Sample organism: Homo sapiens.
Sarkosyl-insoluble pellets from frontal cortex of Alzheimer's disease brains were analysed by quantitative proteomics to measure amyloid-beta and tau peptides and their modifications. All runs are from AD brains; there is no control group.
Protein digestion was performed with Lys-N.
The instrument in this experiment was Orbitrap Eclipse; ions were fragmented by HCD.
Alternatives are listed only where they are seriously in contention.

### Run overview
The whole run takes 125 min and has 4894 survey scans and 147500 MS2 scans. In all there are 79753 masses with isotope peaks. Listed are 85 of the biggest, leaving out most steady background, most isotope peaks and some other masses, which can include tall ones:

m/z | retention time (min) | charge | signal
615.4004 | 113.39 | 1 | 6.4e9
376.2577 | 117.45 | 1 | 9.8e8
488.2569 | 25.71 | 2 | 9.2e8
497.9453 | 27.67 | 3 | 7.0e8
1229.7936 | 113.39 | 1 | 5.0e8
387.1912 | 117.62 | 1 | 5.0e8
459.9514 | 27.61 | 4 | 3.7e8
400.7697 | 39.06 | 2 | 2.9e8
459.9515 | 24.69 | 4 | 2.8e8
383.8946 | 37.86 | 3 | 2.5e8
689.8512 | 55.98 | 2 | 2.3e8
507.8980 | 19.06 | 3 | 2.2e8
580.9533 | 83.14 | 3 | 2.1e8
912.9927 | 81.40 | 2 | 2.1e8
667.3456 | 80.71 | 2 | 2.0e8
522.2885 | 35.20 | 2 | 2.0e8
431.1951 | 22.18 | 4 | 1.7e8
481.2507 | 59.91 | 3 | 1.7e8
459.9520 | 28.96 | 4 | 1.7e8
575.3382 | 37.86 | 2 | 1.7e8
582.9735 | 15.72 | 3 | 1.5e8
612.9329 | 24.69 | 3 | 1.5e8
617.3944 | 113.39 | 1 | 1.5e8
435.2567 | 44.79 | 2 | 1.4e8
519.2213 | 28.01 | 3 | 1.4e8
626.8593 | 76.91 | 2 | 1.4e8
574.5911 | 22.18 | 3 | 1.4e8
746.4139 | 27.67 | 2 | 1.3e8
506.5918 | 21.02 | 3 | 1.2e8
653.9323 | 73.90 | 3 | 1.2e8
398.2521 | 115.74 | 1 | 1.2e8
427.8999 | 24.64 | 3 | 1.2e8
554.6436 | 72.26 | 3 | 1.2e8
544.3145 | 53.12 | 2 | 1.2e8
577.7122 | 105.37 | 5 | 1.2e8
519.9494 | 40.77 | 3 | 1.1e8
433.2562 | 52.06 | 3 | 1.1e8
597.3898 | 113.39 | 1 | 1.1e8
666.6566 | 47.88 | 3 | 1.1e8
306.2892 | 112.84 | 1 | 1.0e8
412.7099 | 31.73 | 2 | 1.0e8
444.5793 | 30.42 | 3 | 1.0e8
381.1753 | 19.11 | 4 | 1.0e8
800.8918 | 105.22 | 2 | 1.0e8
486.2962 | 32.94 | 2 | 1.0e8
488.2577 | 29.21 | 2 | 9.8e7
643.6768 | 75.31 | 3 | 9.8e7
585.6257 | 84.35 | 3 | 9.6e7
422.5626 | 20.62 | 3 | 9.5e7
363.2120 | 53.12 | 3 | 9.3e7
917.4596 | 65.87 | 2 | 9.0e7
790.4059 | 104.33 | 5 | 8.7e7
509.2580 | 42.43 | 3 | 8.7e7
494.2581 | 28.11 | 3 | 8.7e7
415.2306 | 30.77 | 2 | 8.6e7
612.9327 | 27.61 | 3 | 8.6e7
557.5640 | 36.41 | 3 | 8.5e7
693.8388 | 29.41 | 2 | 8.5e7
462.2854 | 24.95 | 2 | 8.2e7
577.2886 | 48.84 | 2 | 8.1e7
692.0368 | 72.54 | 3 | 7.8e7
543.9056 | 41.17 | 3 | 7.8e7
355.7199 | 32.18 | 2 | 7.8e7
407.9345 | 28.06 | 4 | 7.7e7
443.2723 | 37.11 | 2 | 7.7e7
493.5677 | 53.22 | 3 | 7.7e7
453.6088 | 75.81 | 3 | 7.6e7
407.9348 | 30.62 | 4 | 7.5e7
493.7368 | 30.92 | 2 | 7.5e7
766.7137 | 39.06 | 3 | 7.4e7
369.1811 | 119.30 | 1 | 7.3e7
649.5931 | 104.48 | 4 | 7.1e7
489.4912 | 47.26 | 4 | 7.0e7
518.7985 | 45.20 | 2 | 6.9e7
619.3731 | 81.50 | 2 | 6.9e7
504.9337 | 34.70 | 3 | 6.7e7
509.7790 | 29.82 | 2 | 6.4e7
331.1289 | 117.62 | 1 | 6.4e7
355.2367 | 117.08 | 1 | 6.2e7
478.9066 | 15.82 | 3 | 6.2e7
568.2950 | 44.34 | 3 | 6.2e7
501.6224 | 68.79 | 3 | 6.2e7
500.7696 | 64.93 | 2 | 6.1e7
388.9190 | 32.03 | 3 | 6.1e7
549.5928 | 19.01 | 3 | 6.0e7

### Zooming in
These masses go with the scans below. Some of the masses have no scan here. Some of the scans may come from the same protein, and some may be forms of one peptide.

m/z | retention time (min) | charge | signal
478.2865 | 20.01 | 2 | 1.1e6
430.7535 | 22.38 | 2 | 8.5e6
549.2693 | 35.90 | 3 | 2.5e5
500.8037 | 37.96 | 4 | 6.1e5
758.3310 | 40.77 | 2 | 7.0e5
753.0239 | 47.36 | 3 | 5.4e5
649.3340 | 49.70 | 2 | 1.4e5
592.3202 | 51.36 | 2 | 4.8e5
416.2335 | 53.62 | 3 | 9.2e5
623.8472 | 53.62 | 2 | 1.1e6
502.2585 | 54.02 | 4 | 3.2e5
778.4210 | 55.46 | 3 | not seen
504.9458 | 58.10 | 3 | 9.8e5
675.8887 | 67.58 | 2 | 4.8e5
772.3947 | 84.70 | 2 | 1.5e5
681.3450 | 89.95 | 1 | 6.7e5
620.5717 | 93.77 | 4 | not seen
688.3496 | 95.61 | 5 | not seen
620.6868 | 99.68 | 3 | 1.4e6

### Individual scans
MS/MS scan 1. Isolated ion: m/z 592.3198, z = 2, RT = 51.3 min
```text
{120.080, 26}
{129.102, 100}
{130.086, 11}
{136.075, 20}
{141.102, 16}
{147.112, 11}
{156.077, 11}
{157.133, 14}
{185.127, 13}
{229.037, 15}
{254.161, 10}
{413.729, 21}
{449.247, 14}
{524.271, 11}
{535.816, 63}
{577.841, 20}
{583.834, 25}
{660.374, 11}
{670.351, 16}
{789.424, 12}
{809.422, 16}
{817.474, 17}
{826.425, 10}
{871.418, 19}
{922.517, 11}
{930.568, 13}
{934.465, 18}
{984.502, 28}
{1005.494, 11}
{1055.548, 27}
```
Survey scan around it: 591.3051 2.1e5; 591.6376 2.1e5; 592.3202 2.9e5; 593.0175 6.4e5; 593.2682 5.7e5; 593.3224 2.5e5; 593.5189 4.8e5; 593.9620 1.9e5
Assignment: KALEAFETFK
Confidence: secure
Protein: Sorbitol dehydrogenase (SORD, Q00796)
Fragment ions: 120.08 [Imm-F], 129.10 [y_1-H2O], 130.09 [y_1-NH3], 147.11 [y_1], 524.27 [y_4], 660.37 [b_6], 789.42 [b_7], 871.42 [y_7], 984.50 [y_8], 1055.55 [y_9]

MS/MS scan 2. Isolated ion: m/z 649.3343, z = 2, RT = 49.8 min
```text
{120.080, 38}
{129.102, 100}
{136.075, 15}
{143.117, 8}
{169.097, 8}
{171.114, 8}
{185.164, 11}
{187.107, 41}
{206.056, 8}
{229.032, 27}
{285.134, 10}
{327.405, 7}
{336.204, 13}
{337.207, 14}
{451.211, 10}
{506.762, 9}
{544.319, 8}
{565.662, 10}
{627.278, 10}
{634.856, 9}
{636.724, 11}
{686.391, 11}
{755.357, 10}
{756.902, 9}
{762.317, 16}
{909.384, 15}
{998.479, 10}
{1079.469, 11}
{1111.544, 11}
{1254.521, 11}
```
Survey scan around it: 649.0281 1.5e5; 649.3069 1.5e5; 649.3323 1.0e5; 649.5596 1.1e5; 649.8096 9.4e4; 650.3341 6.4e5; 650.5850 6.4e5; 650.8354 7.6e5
Assignment: KELTAPDENIPA
Confidence: probable
Protein: DNA topoisomerase 1 (TOP1, P11387)
Fragment ions: 169.10 [y_2-H2O], 187.11 [y_2], 755.36 [y_7], 998.48 [b_9], 1111.54 [b_10]

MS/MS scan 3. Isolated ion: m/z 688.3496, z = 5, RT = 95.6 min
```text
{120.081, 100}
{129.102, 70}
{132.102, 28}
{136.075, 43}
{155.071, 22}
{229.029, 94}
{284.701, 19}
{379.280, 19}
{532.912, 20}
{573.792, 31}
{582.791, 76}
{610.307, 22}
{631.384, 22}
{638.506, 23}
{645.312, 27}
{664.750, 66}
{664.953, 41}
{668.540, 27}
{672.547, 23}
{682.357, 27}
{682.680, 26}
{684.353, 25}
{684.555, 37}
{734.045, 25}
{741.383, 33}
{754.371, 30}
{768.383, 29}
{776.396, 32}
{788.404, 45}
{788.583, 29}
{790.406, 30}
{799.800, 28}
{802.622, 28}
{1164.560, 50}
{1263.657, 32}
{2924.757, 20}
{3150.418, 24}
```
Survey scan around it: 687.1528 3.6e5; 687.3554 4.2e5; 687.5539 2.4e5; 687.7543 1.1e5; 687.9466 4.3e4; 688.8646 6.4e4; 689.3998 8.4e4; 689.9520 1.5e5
Assignment: no confident match

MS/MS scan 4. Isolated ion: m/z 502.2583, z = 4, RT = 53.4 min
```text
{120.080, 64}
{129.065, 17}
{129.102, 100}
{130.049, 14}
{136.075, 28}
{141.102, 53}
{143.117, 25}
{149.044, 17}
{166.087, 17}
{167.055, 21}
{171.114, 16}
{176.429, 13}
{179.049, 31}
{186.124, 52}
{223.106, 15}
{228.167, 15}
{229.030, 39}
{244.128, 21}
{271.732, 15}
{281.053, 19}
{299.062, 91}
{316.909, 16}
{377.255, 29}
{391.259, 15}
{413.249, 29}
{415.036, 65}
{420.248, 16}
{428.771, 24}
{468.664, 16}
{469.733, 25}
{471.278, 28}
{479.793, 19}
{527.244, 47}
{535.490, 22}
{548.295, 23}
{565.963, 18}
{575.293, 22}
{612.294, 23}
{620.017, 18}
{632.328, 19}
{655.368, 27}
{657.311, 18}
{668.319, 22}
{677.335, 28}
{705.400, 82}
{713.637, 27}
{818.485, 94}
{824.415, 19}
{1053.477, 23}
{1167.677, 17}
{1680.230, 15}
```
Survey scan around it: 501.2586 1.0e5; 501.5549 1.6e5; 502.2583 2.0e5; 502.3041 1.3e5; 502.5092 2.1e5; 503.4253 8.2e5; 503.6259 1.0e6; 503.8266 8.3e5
Assignment: KVQGLEQAVDNFEGKKTD
Confidence: secure
Protein: BAG family molecular chaperone regulator 3 (BAG3, O95817)
Fragment ions: 120.08 [Imm-F], 228.17 [b_2], 413.25 [b_4], 469.73 [y_8^2+], 527.24 [y_9^2+], 548.30 [y_5], 612.29 [y_11^2+], 655.37 [b_6], 677.34 [y_6], 824.42 [y_7], 1053.48 [y_9]

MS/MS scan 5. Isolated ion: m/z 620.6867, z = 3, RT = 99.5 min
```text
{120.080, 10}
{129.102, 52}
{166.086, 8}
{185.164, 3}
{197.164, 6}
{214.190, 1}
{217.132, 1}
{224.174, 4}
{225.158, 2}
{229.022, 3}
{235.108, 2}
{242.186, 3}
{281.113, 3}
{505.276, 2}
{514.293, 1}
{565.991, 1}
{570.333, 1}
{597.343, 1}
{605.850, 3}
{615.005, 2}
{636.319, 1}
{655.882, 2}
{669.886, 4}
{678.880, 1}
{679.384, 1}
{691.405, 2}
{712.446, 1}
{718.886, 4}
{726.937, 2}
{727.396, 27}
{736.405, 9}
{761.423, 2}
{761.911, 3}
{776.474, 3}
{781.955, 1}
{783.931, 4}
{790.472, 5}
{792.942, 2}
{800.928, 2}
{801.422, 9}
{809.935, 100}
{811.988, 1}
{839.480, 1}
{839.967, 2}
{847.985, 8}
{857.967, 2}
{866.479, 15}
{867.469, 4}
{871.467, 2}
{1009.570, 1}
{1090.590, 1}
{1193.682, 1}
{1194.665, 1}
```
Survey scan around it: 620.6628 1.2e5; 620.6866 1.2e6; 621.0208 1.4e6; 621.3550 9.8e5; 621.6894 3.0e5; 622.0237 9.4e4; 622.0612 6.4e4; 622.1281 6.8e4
Assignment: KLPFQRLVREIAQDF
Confidence: probable
Protein: Histone H3.3 (H3-3A, P84243) (or a close relative)
Fragment ions: 120.08 [Imm-F], 166.09 [y_1], 214.19 [a_2], 224.17 [b_2-H2O], 225.16 [b_2-NH3], 242.19 [b_2], 281.11 [y_2], 597.34 [b_5-NH3], 615.01 [precursor-NH3^3+], 678.88 [y_11-H2O^2+], 679.38 [y_11-H2O^2+ 13C], 781.96 [b_13-NH3^2+], 790.47 [b_13^2+], 800.93 [y_13-H2O^2+], 801.42 [y_13-NH3^2+], 809.94 [y_13^2+], 839.48 [b_14-NH3^2+], 847.99 [b_14^2+], 857.97 [y_14-NH3^2+], 866.48 [y_14^2+], 1090.59 [y_9]

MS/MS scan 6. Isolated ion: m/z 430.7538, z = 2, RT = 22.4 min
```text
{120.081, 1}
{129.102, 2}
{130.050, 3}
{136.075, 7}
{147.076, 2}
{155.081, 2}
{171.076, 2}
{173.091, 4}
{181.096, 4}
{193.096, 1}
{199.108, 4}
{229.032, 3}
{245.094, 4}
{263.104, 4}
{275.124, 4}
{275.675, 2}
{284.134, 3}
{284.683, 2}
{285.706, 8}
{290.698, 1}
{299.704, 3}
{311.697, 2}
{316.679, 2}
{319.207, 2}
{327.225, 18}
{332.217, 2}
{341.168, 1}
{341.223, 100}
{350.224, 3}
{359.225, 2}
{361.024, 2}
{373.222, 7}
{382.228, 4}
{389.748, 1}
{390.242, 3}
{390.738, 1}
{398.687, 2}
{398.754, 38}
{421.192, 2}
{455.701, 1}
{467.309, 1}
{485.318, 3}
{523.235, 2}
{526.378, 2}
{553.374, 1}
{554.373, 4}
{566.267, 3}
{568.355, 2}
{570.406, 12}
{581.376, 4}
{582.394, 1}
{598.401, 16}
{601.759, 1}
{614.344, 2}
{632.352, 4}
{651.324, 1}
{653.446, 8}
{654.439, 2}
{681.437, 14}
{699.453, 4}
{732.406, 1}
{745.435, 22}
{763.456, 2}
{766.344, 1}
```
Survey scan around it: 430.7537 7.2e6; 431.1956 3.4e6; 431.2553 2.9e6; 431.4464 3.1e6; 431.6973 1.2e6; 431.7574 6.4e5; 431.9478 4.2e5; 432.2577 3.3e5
Assignment: KRVTIM[+15.9949]P
Confidence: secure
Protein: Histone H3.3 (H3-3A, P84243) (or a close relative)
Fragment ions: 199.11 [y_2-CH4SO], 245.09 [y_2-H2O], 263.10 [y_2], 290.70 [b_5-H2O^2+], 299.70 [b_5^2+], 373.22 [b_6^2+], 398.75 [precursor-CH4SO^2+], 467.31 [b_4-H2O], 485.32 [b_4], 570.41 [a_5], 581.38 [b_5-NH3], 598.40 [b_5], 681.44 [b_6-CH4SO], 732.41 [y_6], 745.44 [b_6]

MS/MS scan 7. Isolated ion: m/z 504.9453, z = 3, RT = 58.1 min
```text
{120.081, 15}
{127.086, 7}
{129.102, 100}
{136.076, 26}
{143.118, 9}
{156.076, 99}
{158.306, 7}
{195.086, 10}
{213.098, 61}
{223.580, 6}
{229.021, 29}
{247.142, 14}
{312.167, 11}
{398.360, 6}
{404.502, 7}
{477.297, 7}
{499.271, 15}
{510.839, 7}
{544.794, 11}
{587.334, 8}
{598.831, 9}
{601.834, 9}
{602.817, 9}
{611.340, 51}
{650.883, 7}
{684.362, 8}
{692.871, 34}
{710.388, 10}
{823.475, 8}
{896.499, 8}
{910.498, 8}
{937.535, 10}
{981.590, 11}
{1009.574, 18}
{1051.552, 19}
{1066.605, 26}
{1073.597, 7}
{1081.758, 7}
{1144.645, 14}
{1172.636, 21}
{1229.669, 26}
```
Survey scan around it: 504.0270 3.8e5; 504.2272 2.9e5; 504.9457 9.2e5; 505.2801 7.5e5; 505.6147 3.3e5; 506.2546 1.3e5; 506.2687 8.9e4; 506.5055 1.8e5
Assignment: KYGINNIRELVGH
Confidence: secure
Protein: Phenylalanine--tRNA ligase alpha subunit (FARSA, Q9Y285)
Fragment ions: 136.08 [Imm-Y], 156.08 [y_1], 195.09 [y_2-H2O], 213.10 [y_2], 312.17 [y_3], 499.27 [precursor-NH3^3+], 544.79 [b_9^2+], 602.82 [y_11-NH3^2+], 611.34 [y_11^2+], 650.88 [b_11^2+], 684.36 [y_12-NH3^2+], 692.87 [y_12^2+], 710.39 [y_6], 823.48 [y_7], 937.54 [y_8], 1051.55 [y_9]

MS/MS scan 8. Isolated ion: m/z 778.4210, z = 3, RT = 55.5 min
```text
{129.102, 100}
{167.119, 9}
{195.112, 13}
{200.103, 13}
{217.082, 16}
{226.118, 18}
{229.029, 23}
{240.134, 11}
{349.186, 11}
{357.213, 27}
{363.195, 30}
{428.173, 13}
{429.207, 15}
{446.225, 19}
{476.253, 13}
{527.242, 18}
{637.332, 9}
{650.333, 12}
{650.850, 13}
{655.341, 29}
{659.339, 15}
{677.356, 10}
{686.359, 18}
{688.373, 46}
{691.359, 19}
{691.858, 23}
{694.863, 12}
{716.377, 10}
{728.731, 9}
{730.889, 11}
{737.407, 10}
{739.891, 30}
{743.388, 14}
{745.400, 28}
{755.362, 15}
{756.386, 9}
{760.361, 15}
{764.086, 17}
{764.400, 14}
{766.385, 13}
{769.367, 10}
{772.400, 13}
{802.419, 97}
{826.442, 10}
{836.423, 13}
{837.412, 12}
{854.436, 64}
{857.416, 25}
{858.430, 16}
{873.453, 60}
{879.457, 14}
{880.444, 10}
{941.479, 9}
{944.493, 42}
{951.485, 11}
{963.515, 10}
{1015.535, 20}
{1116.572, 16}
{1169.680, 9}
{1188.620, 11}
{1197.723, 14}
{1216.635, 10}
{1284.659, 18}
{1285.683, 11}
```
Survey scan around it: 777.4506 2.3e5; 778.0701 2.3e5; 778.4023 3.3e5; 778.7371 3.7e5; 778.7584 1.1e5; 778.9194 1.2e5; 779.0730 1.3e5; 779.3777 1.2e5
Assignment: unassigned

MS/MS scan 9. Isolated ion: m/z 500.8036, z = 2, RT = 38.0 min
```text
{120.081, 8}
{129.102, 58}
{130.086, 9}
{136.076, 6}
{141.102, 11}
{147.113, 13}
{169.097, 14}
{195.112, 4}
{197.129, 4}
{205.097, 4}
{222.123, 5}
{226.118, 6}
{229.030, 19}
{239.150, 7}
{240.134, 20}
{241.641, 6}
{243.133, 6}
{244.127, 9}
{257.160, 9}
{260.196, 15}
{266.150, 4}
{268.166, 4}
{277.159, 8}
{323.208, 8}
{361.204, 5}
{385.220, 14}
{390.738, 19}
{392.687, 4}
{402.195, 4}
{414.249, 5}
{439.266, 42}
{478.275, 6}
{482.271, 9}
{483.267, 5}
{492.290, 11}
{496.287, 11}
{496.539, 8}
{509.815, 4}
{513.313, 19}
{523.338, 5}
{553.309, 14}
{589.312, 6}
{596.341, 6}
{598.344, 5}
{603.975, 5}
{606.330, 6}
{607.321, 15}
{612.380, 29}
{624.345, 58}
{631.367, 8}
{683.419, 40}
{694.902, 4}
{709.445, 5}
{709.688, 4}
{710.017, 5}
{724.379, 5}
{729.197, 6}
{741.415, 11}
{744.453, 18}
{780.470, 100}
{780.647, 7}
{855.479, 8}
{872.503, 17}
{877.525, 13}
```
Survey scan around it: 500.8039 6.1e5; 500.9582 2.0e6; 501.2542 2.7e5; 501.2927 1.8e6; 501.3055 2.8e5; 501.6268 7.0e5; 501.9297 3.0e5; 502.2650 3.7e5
Assignment: KQLELEIK
Confidence: favoured
Alternatives: KQLIEEKI [outside chance]
Protein: Charged multivesicular body protein 2b (CHMP2B, Q9UQN3) (or a close relative), if the peptide is right
Fragment ions (first sequence): 129.10 [y_1-H2O], 130.09 [y_1-NH3], 147.11 [y_1], 239.15 [b_2-H2O], 240.13 [b_2-NH3], 257.16 [b_2], 260.20 [y_2], 492.29 [precursor-NH3^2+], 612.38 [b_5], 631.37 [y_5], 724.38 [b_6-NH3], 741.42 [b_6], 744.45 [y_6], 855.48 [y_7-NH3], 872.50 [y_7]
Likely also present: KQQPAAPPAVVRAPA (3+), giving 385.22 [b_3], 414.25 [y_4], 482.27 [b_4], 513.31 [y_5], 553.31 [b_5], 624.35 [b_6], 683.42 [y_7], 780.47 [y_8], 877.53 [y_9]

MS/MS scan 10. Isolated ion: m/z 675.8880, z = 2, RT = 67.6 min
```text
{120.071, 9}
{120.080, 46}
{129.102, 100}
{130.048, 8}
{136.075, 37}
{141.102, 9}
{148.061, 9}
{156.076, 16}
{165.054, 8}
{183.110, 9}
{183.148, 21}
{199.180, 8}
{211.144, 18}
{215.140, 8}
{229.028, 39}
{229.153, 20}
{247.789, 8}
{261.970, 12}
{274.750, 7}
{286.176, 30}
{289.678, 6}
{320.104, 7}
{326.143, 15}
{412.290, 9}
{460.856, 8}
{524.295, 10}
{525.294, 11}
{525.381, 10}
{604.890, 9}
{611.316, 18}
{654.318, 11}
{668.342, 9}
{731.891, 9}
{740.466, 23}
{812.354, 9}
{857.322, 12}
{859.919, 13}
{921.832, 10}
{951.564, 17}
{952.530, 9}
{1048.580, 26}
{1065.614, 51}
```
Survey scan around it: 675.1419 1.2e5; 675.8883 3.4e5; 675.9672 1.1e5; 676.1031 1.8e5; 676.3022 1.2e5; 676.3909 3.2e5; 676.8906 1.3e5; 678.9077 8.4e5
Assignment: KALVLNTPNNPLG
Confidence: probable
Protein: Kynurenine--oxoglutarate transaminase 1 (KYAT1, Q16773)
Fragment ions: 183.11 [b_2-NH3], 286.18 [y_3], 412.29 [b_4], 524.30 [b_10-H2O^2+], 525.38 [b_5], 611.32 [y_6], 740.47 [b_7], 951.56 [b_9], 1048.58 [b_10-NH3], 1065.61 [b_10]

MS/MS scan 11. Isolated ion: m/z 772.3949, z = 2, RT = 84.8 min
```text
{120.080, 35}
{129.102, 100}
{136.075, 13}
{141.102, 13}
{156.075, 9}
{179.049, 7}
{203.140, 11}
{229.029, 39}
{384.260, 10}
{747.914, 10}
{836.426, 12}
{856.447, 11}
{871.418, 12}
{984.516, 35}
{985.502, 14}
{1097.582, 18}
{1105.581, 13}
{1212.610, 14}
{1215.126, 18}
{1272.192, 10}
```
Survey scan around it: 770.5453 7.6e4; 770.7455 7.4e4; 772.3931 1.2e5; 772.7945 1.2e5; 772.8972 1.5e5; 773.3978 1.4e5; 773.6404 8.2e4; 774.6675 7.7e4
Assignment: KSDAPTGDVLLDEAL
Confidence: probable
Protein: Golgi phosphoprotein 3 (GOLPH3, Q9H4A6)
Fragment ions: 203.14 [y_2], 871.42 [b_9], 984.52 [b_10], 1097.58 [b_11], 1212.61 [b_12]

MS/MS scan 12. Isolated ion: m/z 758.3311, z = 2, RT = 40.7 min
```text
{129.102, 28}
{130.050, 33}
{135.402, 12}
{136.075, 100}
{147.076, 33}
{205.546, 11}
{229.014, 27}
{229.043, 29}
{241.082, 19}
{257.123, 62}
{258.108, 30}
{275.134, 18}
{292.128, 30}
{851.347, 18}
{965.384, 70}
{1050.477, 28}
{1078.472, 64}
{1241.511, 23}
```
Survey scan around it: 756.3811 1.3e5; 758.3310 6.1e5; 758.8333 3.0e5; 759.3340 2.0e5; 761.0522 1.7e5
Assignment: KEYAEDDNIYQQ
Confidence: probable
Protein: Ubiquitin thioesterase OTUB1 (OTUB1, Q96FW1)
Fragment ions: 130.05 [y_1-NH3], 136.08 [Imm-Y], 147.08 [y_1], 257.12 [y_2-H2O], 258.11 [y_2-NH3], 275.13 [y_2], 292.13 [internal YQ], 851.35 [b_7], 965.38 [b_8], 1050.48 [a_9], 1078.47 [b_9], 1241.51 [b_10]

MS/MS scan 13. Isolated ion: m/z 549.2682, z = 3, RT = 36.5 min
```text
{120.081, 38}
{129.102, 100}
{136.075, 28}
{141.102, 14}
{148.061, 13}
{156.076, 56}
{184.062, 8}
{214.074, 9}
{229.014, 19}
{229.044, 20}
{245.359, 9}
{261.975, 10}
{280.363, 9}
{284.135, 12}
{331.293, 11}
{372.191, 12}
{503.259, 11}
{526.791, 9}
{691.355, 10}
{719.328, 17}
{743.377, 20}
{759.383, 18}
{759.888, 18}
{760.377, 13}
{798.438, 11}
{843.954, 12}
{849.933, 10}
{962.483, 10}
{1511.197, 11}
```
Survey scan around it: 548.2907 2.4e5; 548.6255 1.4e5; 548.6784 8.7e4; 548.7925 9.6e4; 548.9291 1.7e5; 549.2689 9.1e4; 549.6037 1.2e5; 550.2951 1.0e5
Assignment: no confident match

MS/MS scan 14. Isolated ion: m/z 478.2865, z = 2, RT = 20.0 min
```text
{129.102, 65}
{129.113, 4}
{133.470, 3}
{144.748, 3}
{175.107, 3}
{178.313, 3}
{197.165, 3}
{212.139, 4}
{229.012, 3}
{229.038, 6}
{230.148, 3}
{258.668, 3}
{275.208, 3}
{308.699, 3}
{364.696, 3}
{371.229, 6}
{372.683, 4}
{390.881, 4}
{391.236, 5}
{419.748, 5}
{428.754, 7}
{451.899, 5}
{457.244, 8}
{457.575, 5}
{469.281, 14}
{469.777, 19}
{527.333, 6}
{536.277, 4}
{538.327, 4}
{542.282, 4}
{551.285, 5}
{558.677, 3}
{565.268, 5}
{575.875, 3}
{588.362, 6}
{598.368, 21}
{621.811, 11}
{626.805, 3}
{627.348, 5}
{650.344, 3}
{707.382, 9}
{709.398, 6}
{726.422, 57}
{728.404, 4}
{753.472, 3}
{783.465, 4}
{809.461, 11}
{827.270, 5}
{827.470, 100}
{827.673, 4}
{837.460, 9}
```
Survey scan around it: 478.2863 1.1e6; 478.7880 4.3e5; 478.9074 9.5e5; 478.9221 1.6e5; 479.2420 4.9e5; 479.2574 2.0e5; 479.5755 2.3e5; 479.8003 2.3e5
Assignment: KTQARPVGV
Confidence: secure
Protein: Activator of 90 kDa heat shock protein ATPase homolog 1 (AHSA1, O95433)
Fragment ions: 129.11 [Imm-R], 175.11 [y_2], 212.14 [b_2-H2O], 230.15 [b_2], 371.23 [y_4], 391.24 [b_7^2+], 419.75 [b_8^2+], 469.28 [precursor-H2O^2+], 469.78 [precursor-NH3^2+], 527.33 [y_5], 598.37 [y_6], 709.40 [y_7-NH3], 726.42 [y_7], 809.46 [y_8-H2O], 827.47 [y_8]

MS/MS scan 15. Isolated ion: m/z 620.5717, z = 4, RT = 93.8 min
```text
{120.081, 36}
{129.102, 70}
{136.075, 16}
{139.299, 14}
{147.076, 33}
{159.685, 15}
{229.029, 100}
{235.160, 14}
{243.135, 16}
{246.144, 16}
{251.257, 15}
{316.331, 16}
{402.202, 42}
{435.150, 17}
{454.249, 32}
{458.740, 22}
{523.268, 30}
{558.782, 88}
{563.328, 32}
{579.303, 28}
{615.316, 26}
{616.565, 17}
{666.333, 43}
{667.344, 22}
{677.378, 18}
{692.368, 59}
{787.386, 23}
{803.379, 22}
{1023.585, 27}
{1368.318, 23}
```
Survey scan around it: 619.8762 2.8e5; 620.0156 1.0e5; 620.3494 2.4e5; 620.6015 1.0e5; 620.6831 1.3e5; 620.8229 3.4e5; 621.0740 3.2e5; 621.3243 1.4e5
Assignment: RAFGFSHLEALLDDSKELQRF
Confidence: secure
Protein: Ubiquitin thioesterase OTUB1 (OTUB1, Q96FW1)
Fragment ions: 120.08 [Imm-F], 402.20 [b_7^2+], 454.25 [y_7^2+], 458.74 [b_8^2+], 523.27 [b_9^2+], 558.78 [b_10^2+], 563.33 [y_4], 579.30 [b_5], 615.32 [b_11^2+], 666.33 [b_6], 692.37 [y_5], 803.38 [b_7]

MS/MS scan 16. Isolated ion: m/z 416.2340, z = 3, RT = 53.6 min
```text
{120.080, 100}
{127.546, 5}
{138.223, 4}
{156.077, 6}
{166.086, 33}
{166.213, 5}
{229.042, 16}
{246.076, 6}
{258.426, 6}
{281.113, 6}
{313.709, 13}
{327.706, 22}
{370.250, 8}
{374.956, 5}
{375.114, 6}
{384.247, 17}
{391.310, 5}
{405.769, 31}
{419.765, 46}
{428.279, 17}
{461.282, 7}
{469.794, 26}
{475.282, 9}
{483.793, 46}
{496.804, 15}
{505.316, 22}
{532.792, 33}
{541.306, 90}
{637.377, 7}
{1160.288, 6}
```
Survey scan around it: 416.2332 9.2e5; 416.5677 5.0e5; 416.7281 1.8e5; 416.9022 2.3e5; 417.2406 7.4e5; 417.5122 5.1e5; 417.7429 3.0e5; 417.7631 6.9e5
Against scan 5, the neutral mass is about 613.36 Da lighter. The peaks in common include that scan's y_1 and y_2. Moved by the same mass, divided by the ion's charge: that scan's b_13^2+ to 483.79 (b_8^2+ here), b_14^2+ to 541.31 (b_9^2+ here).
Assignment: RLVREIAQDF
Confidence: secure
Protein: Histone H3.3 (H3-3A, P84243) (or a close relative)
Fragment ions: 120.08 [Imm-F], 166.09 [y_1], 281.11 [y_2], 327.71 [b_5^2+], 384.25 [b_6^2+], 419.77 [b_7^2+], 475.28 [b_8-NH3^2+], 483.79 [b_8^2+], 532.79 [b_9-NH3^2+], 541.31 [b_9^2+], 637.38 [b_5-NH3]

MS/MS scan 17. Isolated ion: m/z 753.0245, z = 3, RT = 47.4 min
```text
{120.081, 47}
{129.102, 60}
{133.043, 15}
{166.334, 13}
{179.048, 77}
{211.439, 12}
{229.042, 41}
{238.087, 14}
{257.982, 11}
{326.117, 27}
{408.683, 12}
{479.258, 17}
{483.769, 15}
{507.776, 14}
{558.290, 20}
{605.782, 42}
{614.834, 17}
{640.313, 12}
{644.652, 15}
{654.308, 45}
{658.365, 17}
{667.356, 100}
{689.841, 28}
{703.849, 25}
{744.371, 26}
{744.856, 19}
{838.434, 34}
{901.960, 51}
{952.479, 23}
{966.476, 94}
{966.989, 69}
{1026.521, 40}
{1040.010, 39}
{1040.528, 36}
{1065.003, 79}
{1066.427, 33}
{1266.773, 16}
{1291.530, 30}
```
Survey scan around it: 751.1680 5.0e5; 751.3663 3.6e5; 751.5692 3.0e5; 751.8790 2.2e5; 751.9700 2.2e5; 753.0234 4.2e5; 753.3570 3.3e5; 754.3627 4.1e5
Assignment: KPGDRVAIEPGAPRENDEFC[+57.0215]
Confidence: probable
Protein: Sorbitol dehydrogenase (SORD, Q00796)
Fragment ions: 120.08 [Imm-F], 133.04 [Imm-C(cam)], 179.05 [y_1], 326.12 [y_2], 483.77 [b_9^2+], 901.96 [b_17^2+], 966.48 [b_18^2+], 1040.01 [b_19^2+], 1065.00 [y_19^2+], 1066.43 [y_8], 1291.53 [y_11]

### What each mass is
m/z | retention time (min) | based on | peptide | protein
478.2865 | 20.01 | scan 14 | KTQARPVGV | AHSA1
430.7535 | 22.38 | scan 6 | KRVTIM[+15.9949]P | H3-3A (or a close relative)
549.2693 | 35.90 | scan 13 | not assigned | -
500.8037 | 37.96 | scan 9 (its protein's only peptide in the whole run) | KQLELEIK (uncertain) | CHMP2B (or a close relative), if the peptide is right (rests on one peptide)
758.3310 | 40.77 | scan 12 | KEYAEDDNIYQQ | OTUB1
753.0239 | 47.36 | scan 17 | KPGDRVAIEPGAPRENDEFC[+57.0215] | SORD
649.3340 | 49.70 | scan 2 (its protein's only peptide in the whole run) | KELTAPDENIPA | TOP1 (rests on one peptide)
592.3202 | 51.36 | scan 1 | KALEAFETFK | SORD
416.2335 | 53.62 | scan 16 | RLVREIAQDF | H3-3A (or a close relative)
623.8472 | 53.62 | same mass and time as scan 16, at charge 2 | RLVREIAQDF | H3-3A (or a close relative)
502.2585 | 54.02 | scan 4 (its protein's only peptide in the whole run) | KVQGLEQAVDNFEGKKTD | BAG3 (rests on one peptide)
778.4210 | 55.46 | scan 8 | not assigned | -
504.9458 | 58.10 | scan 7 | KYGINNIRELVGH | FARSA
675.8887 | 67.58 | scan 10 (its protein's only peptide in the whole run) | KALVLNTPNNPLG | KYAT1 (rests on one peptide)
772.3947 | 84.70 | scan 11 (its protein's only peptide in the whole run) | KSDAPTGDVLLDEAL | GOLPH3 (rests on one peptide)
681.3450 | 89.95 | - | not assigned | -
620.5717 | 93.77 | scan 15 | RAFGFSHLEALLDDSKELQRF | OTUB1
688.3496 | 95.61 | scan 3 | not assigned | -
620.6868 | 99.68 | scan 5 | KLPFQRLVREIAQDF | H3-3A (or a close relative)

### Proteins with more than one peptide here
- Scans 1 and 17: 2 peptides of Sorbitol dehydrogenase (SORD, Q00796). These scans cover residues 87-106 and 330-339 of its 357 residues.
- Scans 5, 6 and 16: 3 peptides of Histone H3.3 (H3-3A, P84243). These scans cover residues 65-79 and 116-122 of its 136 residues. Each could also come from a close relative.
- Scans 12 and 15: 2 peptides of Ubiquitin thioesterase OTUB1 (OTUB1, Q96FW1). These scans cover residues 59-70 and 94-114 of its 271 residues.